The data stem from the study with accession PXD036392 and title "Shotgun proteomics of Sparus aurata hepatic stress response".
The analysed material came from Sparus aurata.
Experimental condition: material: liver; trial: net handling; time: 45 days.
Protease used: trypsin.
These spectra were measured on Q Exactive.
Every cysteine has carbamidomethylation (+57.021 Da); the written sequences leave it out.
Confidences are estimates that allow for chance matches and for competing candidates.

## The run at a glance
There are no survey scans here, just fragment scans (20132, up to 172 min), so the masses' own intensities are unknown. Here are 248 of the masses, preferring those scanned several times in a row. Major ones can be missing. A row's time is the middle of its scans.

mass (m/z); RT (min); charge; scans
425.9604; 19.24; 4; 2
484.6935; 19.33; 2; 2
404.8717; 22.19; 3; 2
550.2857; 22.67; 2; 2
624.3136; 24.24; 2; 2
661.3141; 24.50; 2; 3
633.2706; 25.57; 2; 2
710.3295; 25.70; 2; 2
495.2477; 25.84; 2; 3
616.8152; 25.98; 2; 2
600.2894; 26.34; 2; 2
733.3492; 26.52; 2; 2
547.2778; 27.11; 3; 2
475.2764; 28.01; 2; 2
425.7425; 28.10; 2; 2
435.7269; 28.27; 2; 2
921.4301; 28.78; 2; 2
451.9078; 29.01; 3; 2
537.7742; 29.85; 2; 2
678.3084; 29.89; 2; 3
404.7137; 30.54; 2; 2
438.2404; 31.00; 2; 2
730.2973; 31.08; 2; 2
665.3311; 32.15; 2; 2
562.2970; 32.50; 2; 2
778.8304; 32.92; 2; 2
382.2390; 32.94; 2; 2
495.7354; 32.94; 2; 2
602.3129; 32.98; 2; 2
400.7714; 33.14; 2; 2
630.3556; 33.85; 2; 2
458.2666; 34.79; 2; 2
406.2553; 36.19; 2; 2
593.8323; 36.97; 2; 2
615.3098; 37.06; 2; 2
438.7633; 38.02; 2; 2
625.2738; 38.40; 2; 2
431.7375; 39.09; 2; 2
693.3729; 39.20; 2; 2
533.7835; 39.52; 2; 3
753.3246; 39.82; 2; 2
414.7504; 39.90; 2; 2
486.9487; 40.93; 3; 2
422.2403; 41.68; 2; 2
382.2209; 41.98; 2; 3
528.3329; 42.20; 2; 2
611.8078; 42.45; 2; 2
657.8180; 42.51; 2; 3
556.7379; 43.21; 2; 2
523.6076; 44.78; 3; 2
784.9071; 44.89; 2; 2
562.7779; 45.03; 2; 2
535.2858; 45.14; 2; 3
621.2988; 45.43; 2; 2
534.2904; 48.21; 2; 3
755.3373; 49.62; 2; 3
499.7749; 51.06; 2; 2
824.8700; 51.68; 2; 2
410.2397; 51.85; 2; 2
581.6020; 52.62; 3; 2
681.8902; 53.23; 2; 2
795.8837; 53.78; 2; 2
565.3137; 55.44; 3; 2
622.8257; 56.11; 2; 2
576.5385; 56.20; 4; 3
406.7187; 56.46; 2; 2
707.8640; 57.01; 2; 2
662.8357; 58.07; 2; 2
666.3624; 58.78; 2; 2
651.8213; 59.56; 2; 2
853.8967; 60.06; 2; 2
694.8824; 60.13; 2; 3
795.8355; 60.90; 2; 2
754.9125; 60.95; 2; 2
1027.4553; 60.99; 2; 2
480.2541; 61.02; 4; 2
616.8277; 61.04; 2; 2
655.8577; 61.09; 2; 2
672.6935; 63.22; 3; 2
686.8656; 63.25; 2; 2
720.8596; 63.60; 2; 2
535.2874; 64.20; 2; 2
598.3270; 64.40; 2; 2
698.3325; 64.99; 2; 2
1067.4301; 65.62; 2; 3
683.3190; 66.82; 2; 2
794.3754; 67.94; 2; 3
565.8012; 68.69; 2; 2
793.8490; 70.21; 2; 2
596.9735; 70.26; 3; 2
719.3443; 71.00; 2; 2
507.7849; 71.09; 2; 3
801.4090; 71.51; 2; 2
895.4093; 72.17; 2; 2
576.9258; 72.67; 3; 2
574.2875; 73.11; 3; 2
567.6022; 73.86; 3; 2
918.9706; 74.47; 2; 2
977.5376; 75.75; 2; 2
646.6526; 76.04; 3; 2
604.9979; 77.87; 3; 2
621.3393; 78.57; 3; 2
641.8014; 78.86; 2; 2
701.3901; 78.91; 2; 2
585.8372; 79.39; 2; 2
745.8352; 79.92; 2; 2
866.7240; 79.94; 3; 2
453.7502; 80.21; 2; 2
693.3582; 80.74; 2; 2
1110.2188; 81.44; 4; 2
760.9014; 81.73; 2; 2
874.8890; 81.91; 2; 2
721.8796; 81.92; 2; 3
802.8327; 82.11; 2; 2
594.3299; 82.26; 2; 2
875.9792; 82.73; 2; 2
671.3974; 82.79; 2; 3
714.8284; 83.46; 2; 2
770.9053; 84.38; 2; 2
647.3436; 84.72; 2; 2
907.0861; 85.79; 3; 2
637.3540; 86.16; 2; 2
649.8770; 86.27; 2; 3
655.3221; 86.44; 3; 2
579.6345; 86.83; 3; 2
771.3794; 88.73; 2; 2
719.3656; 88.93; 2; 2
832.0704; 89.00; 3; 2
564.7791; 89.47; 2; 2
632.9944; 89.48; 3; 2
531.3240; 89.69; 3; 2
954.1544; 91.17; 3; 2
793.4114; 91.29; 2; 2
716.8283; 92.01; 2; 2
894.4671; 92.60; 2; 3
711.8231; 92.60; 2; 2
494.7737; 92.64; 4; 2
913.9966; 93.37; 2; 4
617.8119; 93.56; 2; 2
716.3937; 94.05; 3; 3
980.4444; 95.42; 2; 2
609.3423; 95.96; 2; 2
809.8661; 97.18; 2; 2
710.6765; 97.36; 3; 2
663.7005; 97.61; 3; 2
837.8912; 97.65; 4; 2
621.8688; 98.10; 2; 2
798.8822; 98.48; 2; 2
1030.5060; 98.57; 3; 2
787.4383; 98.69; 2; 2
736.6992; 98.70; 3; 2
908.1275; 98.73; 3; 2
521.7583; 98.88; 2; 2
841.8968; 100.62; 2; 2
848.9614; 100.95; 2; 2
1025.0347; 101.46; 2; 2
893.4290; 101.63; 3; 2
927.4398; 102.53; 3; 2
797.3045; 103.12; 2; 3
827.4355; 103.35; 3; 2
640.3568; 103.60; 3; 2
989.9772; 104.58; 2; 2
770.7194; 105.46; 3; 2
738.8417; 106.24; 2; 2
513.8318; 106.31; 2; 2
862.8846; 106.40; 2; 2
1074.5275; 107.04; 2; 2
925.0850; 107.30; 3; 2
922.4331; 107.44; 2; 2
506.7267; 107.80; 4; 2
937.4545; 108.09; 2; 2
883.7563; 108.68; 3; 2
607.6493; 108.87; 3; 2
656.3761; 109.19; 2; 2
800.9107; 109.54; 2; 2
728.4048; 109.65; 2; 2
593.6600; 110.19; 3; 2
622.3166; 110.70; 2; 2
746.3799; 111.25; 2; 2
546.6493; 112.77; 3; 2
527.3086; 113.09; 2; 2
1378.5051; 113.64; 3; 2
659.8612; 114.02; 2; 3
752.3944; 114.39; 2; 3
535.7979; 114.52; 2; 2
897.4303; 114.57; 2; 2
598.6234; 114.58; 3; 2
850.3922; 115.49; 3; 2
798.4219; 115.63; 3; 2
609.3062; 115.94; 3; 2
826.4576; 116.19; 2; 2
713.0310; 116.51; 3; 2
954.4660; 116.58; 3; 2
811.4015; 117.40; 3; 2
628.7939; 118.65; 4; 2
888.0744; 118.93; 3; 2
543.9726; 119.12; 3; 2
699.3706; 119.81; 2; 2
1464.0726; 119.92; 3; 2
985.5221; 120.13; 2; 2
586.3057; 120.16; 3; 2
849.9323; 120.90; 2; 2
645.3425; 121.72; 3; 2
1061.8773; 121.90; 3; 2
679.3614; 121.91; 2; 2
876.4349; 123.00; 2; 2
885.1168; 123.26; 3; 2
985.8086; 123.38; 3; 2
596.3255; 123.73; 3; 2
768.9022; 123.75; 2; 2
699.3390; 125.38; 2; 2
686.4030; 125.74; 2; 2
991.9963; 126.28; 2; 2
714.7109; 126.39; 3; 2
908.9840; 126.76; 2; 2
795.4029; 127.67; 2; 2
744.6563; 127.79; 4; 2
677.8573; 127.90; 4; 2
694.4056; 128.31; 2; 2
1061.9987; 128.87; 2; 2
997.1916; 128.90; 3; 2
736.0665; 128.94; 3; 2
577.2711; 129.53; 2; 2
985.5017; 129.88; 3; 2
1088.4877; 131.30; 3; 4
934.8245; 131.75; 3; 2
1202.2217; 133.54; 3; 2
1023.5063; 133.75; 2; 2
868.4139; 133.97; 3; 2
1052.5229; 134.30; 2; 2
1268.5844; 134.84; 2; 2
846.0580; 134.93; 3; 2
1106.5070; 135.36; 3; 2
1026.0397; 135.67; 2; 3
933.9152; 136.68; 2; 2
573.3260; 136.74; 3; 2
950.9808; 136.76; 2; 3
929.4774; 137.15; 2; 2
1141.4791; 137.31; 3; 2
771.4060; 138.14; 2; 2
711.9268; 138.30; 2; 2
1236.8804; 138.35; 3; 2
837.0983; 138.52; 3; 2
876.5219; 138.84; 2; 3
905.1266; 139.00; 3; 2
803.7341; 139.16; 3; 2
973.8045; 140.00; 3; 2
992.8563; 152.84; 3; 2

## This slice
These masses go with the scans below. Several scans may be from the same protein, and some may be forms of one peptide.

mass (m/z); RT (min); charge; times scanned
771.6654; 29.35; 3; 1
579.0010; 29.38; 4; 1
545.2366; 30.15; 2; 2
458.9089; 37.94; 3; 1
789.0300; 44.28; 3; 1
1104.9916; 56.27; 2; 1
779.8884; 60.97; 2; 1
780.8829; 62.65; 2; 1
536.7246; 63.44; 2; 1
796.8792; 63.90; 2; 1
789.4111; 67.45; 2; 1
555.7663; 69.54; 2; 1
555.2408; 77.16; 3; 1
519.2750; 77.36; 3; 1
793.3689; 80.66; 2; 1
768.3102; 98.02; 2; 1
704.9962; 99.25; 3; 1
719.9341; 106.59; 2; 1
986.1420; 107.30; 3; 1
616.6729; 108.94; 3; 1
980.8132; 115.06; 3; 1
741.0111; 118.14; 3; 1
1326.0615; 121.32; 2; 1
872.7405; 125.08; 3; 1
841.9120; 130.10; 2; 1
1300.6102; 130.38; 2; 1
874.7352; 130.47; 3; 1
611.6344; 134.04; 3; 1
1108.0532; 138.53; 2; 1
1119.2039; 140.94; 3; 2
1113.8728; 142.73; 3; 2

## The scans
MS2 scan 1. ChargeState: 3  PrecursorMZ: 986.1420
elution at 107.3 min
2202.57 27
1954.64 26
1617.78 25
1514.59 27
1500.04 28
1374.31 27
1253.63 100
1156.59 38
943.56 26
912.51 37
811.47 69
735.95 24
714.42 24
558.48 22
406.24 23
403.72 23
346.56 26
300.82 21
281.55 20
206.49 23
Possible sequences:
1. MVVGQAGM[+15.9949]PGPAGGLGGSYPEDTPPIETVR (0.35)
2. M[+15.9949]VVGQAGMPGPAGGLGGSYPEDTPPIETVR (0.20)
3. anything else (0.45)
Identified fragments (top candidate):
1253.63	y11
811.47	y7
1156.59	y10
912.51	y8
1617.78	y15
714.42	y6
406.24	y7 2+

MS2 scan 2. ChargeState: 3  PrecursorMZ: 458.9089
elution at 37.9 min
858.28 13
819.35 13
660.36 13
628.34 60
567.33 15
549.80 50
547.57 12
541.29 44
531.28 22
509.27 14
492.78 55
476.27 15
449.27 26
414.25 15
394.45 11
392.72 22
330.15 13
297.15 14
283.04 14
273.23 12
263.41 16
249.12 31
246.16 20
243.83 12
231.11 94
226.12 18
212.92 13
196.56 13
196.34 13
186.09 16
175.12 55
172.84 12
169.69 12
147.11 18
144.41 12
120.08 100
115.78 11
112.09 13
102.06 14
Possible sequences:
1. EFNSLRPGAVER (0.99)
Identified fragments:
120.08	immonium F
628.34	y6
492.78	y9 2+
175.12	y1
549.80	y10 2+
541.29	y10-NH3 2+
249.12	a2
449.27	y8 2+
531.28	y5
392.72	y7 2+
226.12	internal PGA
102.06	a1
112.09	immonium R-NH3

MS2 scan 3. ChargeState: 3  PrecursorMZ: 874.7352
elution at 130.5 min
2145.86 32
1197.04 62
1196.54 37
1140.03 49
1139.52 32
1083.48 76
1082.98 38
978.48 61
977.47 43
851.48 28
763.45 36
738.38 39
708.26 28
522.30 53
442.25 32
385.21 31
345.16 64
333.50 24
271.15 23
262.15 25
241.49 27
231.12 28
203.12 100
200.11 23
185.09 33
Possible sequences:
1. MVNISEQFGPTDMGNESQIFISR, carrying a sodium ion in place of a proton (+21.982 Da) at an undetermined site (0.40)
2. anything else (0.60)
Identified fragments:
203.12	a2
1083.48	y19 2+ M+1
345.16	b3
1197.04	y21 2+ M+1
522.30	y4
1140.03	y20 2+ M+1
1082.98	y19 2+
1196.54	y21 2+
763.45	y6
1139.52	y20 2+
231.12	b2
262.15	y2

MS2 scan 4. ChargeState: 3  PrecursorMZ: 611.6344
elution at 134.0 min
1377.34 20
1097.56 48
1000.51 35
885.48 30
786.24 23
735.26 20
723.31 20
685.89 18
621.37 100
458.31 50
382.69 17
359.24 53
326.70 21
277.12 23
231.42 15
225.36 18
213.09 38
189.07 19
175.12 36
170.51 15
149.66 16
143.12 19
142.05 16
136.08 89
Possible sequences:
1. GMEFLSAPDTYYVALR (0.99)
Identified fragments:
621.37	y5
136.08	immonium Y
359.24	y3
458.31	y4
1097.56	y9
213.09	internal PD
175.12	y1
1000.51	y8
885.48	y7
277.12	internal EF
189.07	b2

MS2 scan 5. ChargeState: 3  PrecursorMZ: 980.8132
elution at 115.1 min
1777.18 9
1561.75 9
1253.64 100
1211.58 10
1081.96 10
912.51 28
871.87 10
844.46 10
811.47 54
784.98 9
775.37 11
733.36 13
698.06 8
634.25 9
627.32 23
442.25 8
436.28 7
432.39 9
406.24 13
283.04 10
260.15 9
Possible sequences:
1. MVVGQAGMPGPAGGLGGSYPEDTPPIETVR (0.60)
2. anything else (0.40)
Identified fragments:
1253.64	y11
811.47	y7
912.51	y8
627.32	y11 2+
406.24	y7 2+

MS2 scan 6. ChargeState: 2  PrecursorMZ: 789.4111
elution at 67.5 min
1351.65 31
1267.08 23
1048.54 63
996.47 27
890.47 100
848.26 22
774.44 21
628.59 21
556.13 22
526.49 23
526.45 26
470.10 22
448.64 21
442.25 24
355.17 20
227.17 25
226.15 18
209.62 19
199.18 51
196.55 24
Possible sequences:
1. LLSSEGTPVQVYER (0.60)
2. anything else (0.40)
Identified fragments:
890.47	y7
1048.54	y9
199.18	a2
1351.65	y12
227.17	b2

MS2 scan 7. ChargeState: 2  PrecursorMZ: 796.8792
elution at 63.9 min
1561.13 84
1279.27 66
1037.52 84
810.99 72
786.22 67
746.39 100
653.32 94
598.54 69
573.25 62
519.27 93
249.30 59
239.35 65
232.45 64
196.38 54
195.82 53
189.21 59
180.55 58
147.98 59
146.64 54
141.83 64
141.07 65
Possible sequences:
1. ASEPGNYQNIACLR (0.90)
Identified fragments:
746.39	y6
653.32	y11 2+
519.27	y4
1037.52	y8
141.07	b2-H2O

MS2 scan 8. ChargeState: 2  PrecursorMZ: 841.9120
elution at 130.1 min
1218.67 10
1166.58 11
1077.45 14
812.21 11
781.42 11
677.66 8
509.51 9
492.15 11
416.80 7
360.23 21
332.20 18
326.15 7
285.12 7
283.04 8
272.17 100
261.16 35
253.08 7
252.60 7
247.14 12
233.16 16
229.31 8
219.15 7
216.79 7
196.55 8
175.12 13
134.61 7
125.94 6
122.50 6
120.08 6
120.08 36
Possible sequences:
1. FLVFVANFDENDPR (0.90)
Identified fragments:
272.17	y2
120.08	immonium F
261.16	b2
360.23	b3
233.16	a2
1077.45	y9
175.12	y1
247.14	internal VF
219.15	internal VF-CO

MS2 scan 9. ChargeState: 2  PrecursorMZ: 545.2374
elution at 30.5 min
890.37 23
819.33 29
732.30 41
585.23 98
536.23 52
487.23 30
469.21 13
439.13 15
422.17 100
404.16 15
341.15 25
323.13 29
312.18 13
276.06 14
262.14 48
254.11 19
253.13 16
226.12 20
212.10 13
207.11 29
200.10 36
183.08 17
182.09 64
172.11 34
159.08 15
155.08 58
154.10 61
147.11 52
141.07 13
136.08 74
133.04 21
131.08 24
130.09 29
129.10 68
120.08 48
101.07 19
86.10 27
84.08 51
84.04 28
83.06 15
Possible sequences:
1. QAASFYCDK (0.99)
Identified fragments:
422.17	y3
585.23	y4
136.08	immonium Y
129.10	y1-H2O
182.09	b2-H2O
147.11	y1
536.23	p-H2O 2+
84.08	immonium K-NH3
262.14	y2
120.08	immonium F
732.30	y5
200.10	b2
172.11	a2
487.23	b5-H2O
130.09	y1-NH3
819.33	y6
84.04	immonium Q-NH3
341.15	b4-NH3
131.08	internal AS-CO
890.37	y7
133.04	immonium C(cam)
101.07	a1
254.11	b3-NH3
183.08	b2-NH3
253.13	b3-H2O
159.08	internal AS
404.16	y3-H2O
439.13	internal YCD
276.06	internal CD
141.07	internal AS-H2O

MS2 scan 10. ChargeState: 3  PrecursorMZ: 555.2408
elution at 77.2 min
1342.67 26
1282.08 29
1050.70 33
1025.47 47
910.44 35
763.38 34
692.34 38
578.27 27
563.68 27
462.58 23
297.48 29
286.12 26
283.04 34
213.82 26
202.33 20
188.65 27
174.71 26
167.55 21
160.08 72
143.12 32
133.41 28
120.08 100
Possible sequences:
1. MTGSDFDFAEMERK (0.90)
Identified fragments:
120.08	immonium F
1025.47	y8
692.34	y5
910.44	y7
763.38	y6

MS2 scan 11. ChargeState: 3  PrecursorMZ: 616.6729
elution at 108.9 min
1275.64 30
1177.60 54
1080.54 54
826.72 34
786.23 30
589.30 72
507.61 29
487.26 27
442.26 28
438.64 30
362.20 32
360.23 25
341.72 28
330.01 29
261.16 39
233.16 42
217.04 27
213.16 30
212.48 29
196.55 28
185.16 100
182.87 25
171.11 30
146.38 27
Possible sequences:
1. VIFITPPPLHEAAWEK (0.90)
Identified fragments:
185.16	a2
589.30	y10 2+
1080.54	y9
1177.60	y10
362.20	internal FIT
213.16	b2
360.23	b3

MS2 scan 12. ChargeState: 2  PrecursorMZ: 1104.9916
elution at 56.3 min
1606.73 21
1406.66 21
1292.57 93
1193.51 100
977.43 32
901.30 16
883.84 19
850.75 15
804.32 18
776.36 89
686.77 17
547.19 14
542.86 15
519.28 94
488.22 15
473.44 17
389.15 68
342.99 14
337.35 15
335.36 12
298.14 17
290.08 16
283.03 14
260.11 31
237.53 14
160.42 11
Possible sequences:
1. VCEVDSNIVSESNPCPSTSK (0.99)
Identified fragments:
1193.51	y11
519.28	y5
1292.57	y12
776.36	y7
389.15	b3
977.43	y9
260.11	b2
1606.73	y15
804.32	b7
290.08	internal CE
488.22	b4

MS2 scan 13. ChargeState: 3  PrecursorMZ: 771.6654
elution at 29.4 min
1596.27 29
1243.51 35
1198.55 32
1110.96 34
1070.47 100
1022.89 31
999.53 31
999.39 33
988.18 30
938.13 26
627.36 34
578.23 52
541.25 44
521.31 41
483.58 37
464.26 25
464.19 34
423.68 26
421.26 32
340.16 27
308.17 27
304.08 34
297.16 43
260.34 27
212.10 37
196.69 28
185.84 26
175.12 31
Possible sequences:
1. YYHNPDNPNGAPEMTAPCHK (0.90)
Identified fragments:
1070.47	y9
578.23	b4
541.25	y4
1243.51	b11
464.19	b3
340.16	internal PNGA

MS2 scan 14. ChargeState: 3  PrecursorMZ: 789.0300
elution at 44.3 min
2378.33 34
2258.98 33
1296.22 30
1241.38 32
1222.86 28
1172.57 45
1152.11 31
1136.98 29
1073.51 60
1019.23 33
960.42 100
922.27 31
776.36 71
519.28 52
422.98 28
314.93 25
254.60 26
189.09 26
Against scan 12, the neutral mass is about 156.10 Da heavier. The peaks in common include that scan's y5 and y7. Moved by the same mass: that scan's b7 to 960.42 (b8 here).
Possible sequences:
1. RVCEVDSNIVSESNPCPSTSK (0.90)
Identified fragments:
960.42	b8
776.36	y7
1073.51	b9
519.28	y5
1172.57	b10
189.09	internal ST

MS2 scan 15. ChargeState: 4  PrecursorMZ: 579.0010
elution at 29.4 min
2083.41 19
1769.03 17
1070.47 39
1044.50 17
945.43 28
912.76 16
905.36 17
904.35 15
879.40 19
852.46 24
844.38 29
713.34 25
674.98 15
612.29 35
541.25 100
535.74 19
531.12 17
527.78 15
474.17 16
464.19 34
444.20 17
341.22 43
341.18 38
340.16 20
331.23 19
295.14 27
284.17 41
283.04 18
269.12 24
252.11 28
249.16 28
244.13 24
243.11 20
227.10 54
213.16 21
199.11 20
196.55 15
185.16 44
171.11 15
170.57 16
Same neutral mass as scan 13, in a different charge state and at about the same time. Recurring here: scan 13's b3, y4 and y9.
Possible sequences:
1. YYHNPDNPNGAPEMTAPCHK (0.90)
Identified fragments:
541.25	y4
284.17	y2
1070.47	y9
612.29	y5
464.19	b3
844.38	y7
713.34	y6
269.12	internal PNG
243.11	internal NGA
340.16	internal PNGA
535.74	y9 2+
444.20	y3
904.35	b7

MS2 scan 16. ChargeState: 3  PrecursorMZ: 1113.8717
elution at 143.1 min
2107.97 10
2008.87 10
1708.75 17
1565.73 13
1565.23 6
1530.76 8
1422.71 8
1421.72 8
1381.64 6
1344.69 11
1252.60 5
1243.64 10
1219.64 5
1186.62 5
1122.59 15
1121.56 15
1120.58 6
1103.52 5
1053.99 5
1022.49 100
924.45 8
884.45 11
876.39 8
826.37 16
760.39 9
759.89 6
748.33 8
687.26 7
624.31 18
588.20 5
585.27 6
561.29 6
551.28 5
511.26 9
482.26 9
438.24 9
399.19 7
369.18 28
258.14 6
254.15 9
Possible sequences:
1. LPPGGLSFIDHVVGNQPDDEMVPVSDWYQK (0.90)
Identified fragments:
1022.49	y8
624.31	y4
1708.75	y14
826.37	y6
1121.56	y9
1565.73	y28 2+ M+1
438.24	y3
748.33	internal PVSDWY
399.19	internal PVSD
687.26	internal PDDEMV
258.14	y2-NH3
585.27	internal PVSDW
1565.23	y28 2+
1381.64	y11
1252.60	y10
588.20	internal PDDEM

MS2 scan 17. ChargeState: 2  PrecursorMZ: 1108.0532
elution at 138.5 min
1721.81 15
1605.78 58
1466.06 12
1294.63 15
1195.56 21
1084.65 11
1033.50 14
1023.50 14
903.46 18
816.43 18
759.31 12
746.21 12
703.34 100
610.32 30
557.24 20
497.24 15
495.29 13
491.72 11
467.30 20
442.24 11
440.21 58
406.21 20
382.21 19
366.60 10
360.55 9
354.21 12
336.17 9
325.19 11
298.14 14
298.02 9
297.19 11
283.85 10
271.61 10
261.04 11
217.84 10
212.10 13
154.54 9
Possible sequences:
1. LGPGGLDPVDVYESLPAEMQK (0.99)
Identified fragments:
703.34	y6
1605.78	y14
440.21	internal PGGLD
610.32	b7
1195.56	y10
557.24	internal PAEMQ
406.21	y3
467.30	a6
382.21	b5
903.46	y8
816.43	y7
1294.63	y11
298.14	internal PAE
495.29	b6
212.10	internal GPG
354.21	a5
297.19	a4
325.19	b4

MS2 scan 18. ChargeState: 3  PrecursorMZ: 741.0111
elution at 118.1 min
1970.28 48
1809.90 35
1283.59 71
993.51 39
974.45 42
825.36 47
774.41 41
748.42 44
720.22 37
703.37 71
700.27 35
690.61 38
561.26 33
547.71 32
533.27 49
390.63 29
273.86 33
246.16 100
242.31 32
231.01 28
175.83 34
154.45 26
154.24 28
Possible sequences:
1. ICALDEHVCMAFAGLTADAR (0.90)
Identified fragments:
246.16	y2
703.37	y7
1283.59	y12
533.27	y5
974.45	y18 2+
774.41	y8

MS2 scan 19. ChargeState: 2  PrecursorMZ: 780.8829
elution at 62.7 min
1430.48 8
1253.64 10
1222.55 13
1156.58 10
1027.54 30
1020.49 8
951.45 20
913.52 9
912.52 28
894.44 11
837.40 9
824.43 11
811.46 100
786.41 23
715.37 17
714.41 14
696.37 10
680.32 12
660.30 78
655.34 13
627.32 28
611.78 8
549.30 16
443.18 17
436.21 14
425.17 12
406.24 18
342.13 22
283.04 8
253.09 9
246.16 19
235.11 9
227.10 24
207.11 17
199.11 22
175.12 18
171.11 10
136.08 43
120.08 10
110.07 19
Possible sequences:
1. GSYPEDTPPIETVR (0.99)
Identified fragments:
811.46	y7
136.08	immonium Y
1027.54	y9
627.32	y11 2+
912.52	y8
342.13	internal PED
406.24	y7 2+
175.12	y1
443.18	internal PEDT
714.41	y6
1253.64	y11
1156.58	y10

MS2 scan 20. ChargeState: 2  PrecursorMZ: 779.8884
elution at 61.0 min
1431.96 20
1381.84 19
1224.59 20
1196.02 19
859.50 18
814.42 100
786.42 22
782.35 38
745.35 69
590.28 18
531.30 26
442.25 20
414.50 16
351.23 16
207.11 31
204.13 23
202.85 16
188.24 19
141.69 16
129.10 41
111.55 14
Possible sequences:
1. RFNLPGEPPESMGK (0.90)
Identified fragments:
814.42	b7
745.35	y7
129.10	y1-H2O
531.30	b4
204.13	y2
1224.59	b11

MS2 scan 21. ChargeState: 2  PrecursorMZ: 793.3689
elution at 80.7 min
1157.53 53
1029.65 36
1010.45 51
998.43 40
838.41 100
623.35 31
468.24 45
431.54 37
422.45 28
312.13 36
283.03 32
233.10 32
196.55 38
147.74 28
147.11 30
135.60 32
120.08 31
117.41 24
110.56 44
Possible sequences:
1. AGNSVFGDPCLGTYK (0.90)
Identified fragments:
838.41	y7
1157.53	y10
1010.45	y9
468.24	y4
312.13	b4-H2O
120.08	immonium F
147.11	y1

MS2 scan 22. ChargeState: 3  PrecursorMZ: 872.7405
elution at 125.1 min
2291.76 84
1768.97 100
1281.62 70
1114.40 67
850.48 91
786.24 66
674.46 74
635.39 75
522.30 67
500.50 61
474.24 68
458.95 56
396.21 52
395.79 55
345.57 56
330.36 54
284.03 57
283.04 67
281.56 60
Possible sequences:
1. M[+15.9949]VNISEQFGPTDMGNESQIFISR (0.60)
2. anything else (0.40)
Identified fragments:
850.48	y7
635.39	y5
1281.62	y11
474.24	b4
522.30	y4

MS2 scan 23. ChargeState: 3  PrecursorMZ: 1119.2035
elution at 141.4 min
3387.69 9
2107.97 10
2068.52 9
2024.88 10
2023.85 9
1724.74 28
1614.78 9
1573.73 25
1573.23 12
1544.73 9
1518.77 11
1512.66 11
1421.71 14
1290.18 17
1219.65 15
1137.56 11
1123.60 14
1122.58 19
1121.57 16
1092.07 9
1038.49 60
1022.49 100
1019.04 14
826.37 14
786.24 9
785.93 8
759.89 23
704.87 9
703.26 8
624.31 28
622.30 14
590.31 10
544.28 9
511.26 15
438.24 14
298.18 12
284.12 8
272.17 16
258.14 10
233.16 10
Relative to scan 16, this peptide measures about 16.00 Da heavier. The peaks in common include scan 16's y3, y4, y6 and y8. Moved by the same mass, divided by the ion's charge: scan 16's y14 to 1724.74, y28 2+ to 1573.23.
Possible sequences:
1. LPPGGLSFIDHVVGNQPDDEM[+15.9949]VPVSDWYQK (0.90)
Identified fragments:
1022.49	y8
624.31	y4
1724.74	y14
1573.73	y28 2+ M+1
826.37	y6
438.24	y3
1573.23	y28 2+
1512.66	y12
258.14	y2-NH3
703.26	internal PDDEM[+15.9949]V

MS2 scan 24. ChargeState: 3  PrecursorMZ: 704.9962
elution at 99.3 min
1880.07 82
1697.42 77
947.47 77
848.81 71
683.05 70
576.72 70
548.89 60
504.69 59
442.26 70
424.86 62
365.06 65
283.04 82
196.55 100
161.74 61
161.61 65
Possible sequences: no peptide assigned

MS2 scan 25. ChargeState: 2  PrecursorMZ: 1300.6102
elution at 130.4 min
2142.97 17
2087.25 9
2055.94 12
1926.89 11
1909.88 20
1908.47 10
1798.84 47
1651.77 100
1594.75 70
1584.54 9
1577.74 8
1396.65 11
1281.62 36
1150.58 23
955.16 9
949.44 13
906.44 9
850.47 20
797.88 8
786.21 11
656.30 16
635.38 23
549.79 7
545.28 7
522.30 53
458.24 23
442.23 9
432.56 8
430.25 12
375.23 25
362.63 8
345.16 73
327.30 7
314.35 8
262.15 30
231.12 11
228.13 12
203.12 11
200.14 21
Possible sequences:
1. MVNISEQFGPTDMGNESQIFISR (0.99)
Identified fragments:
1651.77	y15
345.16	b3
1594.75	y14
522.30	y4
1798.84	y16
1281.62	y11
262.15	y2
375.23	y3
1150.58	y10
635.38	y5
458.24	b4
200.14	internal NI-CO
850.47	y7
1909.88	y17-NH3
2142.97	y19
656.30	b6-H2O
949.44	b8
430.25	a4
2055.94	y18
228.13	internal NI
231.12	b2
1396.65	y12
203.12	a2
1926.89	y17
797.88	y14 2+
545.28	b5

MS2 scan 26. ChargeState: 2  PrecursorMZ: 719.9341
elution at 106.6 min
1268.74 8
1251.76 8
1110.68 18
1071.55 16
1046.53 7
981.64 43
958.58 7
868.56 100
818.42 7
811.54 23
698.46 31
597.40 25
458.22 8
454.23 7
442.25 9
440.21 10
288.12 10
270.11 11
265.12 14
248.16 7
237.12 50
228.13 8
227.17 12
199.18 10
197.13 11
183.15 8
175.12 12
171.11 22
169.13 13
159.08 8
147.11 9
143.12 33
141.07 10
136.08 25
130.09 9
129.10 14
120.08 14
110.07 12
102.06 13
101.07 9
Possible sequences:
1. AVGTELGITPVIIR (0.99)
Identified fragments:
868.56	y8
981.64	y9
143.12	a2
698.46	y6
597.40	y5
811.54	y7
171.11	b2
1110.68	y10
102.06	immonium E
169.13	internal PV-CO
227.17	internal II
175.12	y1
270.11	internal GTE-H2O
197.13	internal PV
288.12	internal GTE
440.21	b5-H2O
199.18	internal II-CO
141.07	internal GT-H2O
228.13	b3
1268.74	y12
159.08	internal GT
458.22	b5

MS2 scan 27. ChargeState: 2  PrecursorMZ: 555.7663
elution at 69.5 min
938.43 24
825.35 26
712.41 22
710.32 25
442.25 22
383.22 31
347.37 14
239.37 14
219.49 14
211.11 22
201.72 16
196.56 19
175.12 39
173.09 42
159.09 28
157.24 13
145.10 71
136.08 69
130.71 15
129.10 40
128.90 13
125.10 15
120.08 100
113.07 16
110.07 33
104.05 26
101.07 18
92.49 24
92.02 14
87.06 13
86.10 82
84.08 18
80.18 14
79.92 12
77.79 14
Possible sequences:
1. TALDMEQFR (0.99)
Identified fragments:
120.08	immonium F
86.10	immonium L/I
145.10	a2
173.09	b2
175.12	y1
104.05	immonium M
825.35	y6
710.32	y5
938.43	y7
101.07	immonium Q

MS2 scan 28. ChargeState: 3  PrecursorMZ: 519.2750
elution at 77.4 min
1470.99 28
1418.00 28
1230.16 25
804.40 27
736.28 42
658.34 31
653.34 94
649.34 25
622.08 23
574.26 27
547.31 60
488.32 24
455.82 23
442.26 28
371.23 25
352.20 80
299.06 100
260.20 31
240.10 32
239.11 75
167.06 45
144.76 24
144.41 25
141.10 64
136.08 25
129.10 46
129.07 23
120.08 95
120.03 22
Possible sequences:
1. THLPGFVEQASELK (0.90)
Identified fragments:
120.08	immonium F
653.34	b6
352.20	b3
239.11	b2
547.31	y5
129.10	y1-H2O
658.34	y6-NH3
260.20	y2
804.40	y7
371.23	y3-H2O

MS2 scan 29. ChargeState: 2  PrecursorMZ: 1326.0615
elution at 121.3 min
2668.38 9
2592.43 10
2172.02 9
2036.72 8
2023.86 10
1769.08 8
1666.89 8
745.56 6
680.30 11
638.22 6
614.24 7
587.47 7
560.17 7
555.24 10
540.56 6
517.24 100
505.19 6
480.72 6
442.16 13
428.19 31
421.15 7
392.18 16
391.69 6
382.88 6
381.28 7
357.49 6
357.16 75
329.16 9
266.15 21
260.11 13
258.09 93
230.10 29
Possible sequences:
1. IYDYYQTSDQAETEYTYPCVAA (0.60)
2. anything else (0.40)
Identified fragments:
517.24	y5
357.16	internal PCV
428.19	internal PCVA
392.18	b3
442.16	internal YDY
680.30	y6
555.24	b4
421.15	internal YPC

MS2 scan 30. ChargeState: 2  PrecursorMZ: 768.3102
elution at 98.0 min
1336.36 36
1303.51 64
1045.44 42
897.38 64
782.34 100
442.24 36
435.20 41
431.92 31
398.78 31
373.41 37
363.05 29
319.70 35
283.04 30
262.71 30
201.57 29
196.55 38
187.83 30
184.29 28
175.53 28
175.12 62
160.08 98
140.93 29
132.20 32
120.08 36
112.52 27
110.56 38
Possible sequences:
1. MTGSDFDFAEMER (0.90)
Identified fragments:
782.34	y6
1303.51	y11
897.38	y7
175.12	y1
435.20	y3
120.08	immonium F

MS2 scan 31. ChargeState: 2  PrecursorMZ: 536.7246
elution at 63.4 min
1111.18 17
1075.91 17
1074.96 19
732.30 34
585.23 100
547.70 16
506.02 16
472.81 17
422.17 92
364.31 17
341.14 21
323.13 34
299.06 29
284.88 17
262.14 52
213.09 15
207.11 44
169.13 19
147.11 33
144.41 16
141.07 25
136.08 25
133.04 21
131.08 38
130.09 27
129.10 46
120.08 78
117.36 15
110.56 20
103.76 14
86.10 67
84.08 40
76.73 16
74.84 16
Compared with scan 9, this peptide measures about 17.03 Da lighter. Recurring here: scan 9's y1, y2, y3, y4 and y5.
Possible sequences:
1. [-17.0265]-QAASFYCDK (0.99)
Identified fragments:
585.23	y4
422.17	y3
120.08	immonium F
262.14	y2
129.10	y1-H2O
84.08	immonium K-NH3
732.30	y5
323.13	b4-H2O
147.11	y1
130.09	y1-NH3
136.08	immonium Y
341.14	b4
133.04	immonium C(cam)

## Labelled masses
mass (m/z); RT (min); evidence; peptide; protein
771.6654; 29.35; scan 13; YYHNPDNPNGAPEMTAPCHK; Alpha-2-macroglobulin bait region domain-containing protein (A0A671UBV1)
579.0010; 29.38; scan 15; YYHNPDNPNGAPEMTAPCHK; Alpha-2-macroglobulin bait region domain-containing protein (A0A671UBV1)
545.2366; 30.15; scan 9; QAASFYCDK; hpda
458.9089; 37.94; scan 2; EFNSLRPGAVER; A1CF
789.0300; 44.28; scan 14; RVCEVDSNIVSESNPCPSTSK; SUEL-type lectin domain-containing protein (A0A671U3B8)
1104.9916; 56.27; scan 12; VCEVDSNIVSESNPCPSTSK; SUEL-type lectin domain-containing protein (A0A671U3B8)
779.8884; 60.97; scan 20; RFNLPGEPPESMGK; GDI2
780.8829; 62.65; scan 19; GSYPEDTPPIETVR; Alpha-2-macroglobulin bait region domain-containing protein (A0A671UBV1)
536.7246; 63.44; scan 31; [-17.0265]-QAASFYCDK; hpda
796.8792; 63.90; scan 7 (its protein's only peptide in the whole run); ASEPGNYQNIACLR; METTL1 (rests on one peptide)
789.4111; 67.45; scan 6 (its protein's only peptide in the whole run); LLSSEGTPVQVYER (uncertain); dguok, if the peptide is right (rests on one peptide)
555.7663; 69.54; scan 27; TALDMEQFR; CROT
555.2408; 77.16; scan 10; MTGSDFDFAEMERK; GDI2
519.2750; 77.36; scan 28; THLPGFVEQASELK; PRDX5
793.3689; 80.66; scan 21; AGNSVFGDPCLGTYK; SUEL-type lectin domain-containing protein (A0A671U3B8)
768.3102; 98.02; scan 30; MTGSDFDFAEMER; GDI2
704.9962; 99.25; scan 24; unknown; -
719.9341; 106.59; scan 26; AVGTELGITPVIIR; NPEPL1
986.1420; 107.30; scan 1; MVVGQAGM[+15.9949]PGPAGGLGGSYPEDTPPIETVR (only a guess); Alpha-2-macroglobulin bait region domain-containing protein (A0A671UBV1), if the peptide is right
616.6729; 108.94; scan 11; VIFITPPPLHEAAWEK; IAH1
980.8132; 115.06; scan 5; MVVGQAGMPGPAGGLGGSYPEDTPPIETVR (uncertain); Alpha-2-macroglobulin bait region domain-containing protein (A0A671UBV1), if the peptide is right
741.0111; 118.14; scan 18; ICALDEHVCMAFAGLTADAR; PSMA8
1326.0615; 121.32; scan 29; IYDYYQTSDQAETEYTYPCVAA (uncertain); a variant or close relative of Alpha-2-macroglobulin bait region domain-containing protein (A0A671UBV1), if the peptide is right
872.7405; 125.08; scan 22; M[+15.9949]VNISEQFGPTDMGNESQIFISR (uncertain); GDI2, if the peptide is right
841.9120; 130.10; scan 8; FLVFVANFDENDPR; GDI2
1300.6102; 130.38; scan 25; MVNISEQFGPTDMGNESQIFISR; GDI2
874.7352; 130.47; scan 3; MVNISEQFGPTDMGNESQIFISR with a sodium ion in place of a proton (+21.982 Da) (unlocalised) (only a guess); GDI2, if the peptide is right
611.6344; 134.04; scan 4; GMEFLSAPDTYYVALR; hpda
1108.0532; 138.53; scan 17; LGPGGLDPVDVYESLPAEMQK; CDC37
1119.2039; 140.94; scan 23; LPPGGLSFIDHVVGNQPDDEM[+15.9949]VPVSDWYQK; hpda
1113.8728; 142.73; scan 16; LPPGGLSFIDHVVGNQPDDEMVPVSDWYQK; hpda

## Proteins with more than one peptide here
- Scans 4, 9, 16, 23 and 31: 3 peptides of 4-hydroxyphenylpyruvate dioxygenase (hpda, A0A671TRB6). These scans cover residues 31-39, 174-203 and 286-301 of its 395 residues.
- Scans 8, 10, 20, 25 and 30: 5 peptides of Rab GDP dissociation inhibitor (GDI2, A0A671WSN2). These scans cover residues 55-68, 143-156, 380-402 and 424-437 of its 446 residues. Scans 3 and 22 may belong here too.
- Scans 12, 14 and 21: 3 peptides of SUEL-type lectin domain-containing protein (LOC115584335, A0A671U3B8). These scans cover residues 112-132 and 215-229 of its 286 residues.
- Scans 13, 15 and 19: 2 peptides of Alpha-2-macroglobulin bait region domain-containing protein (LOC115568978, A0A671UBV1). These scans cover residues 269-288 and 728-741 of its 1443 residues. Scans 1, 5 and 29 may belong here too.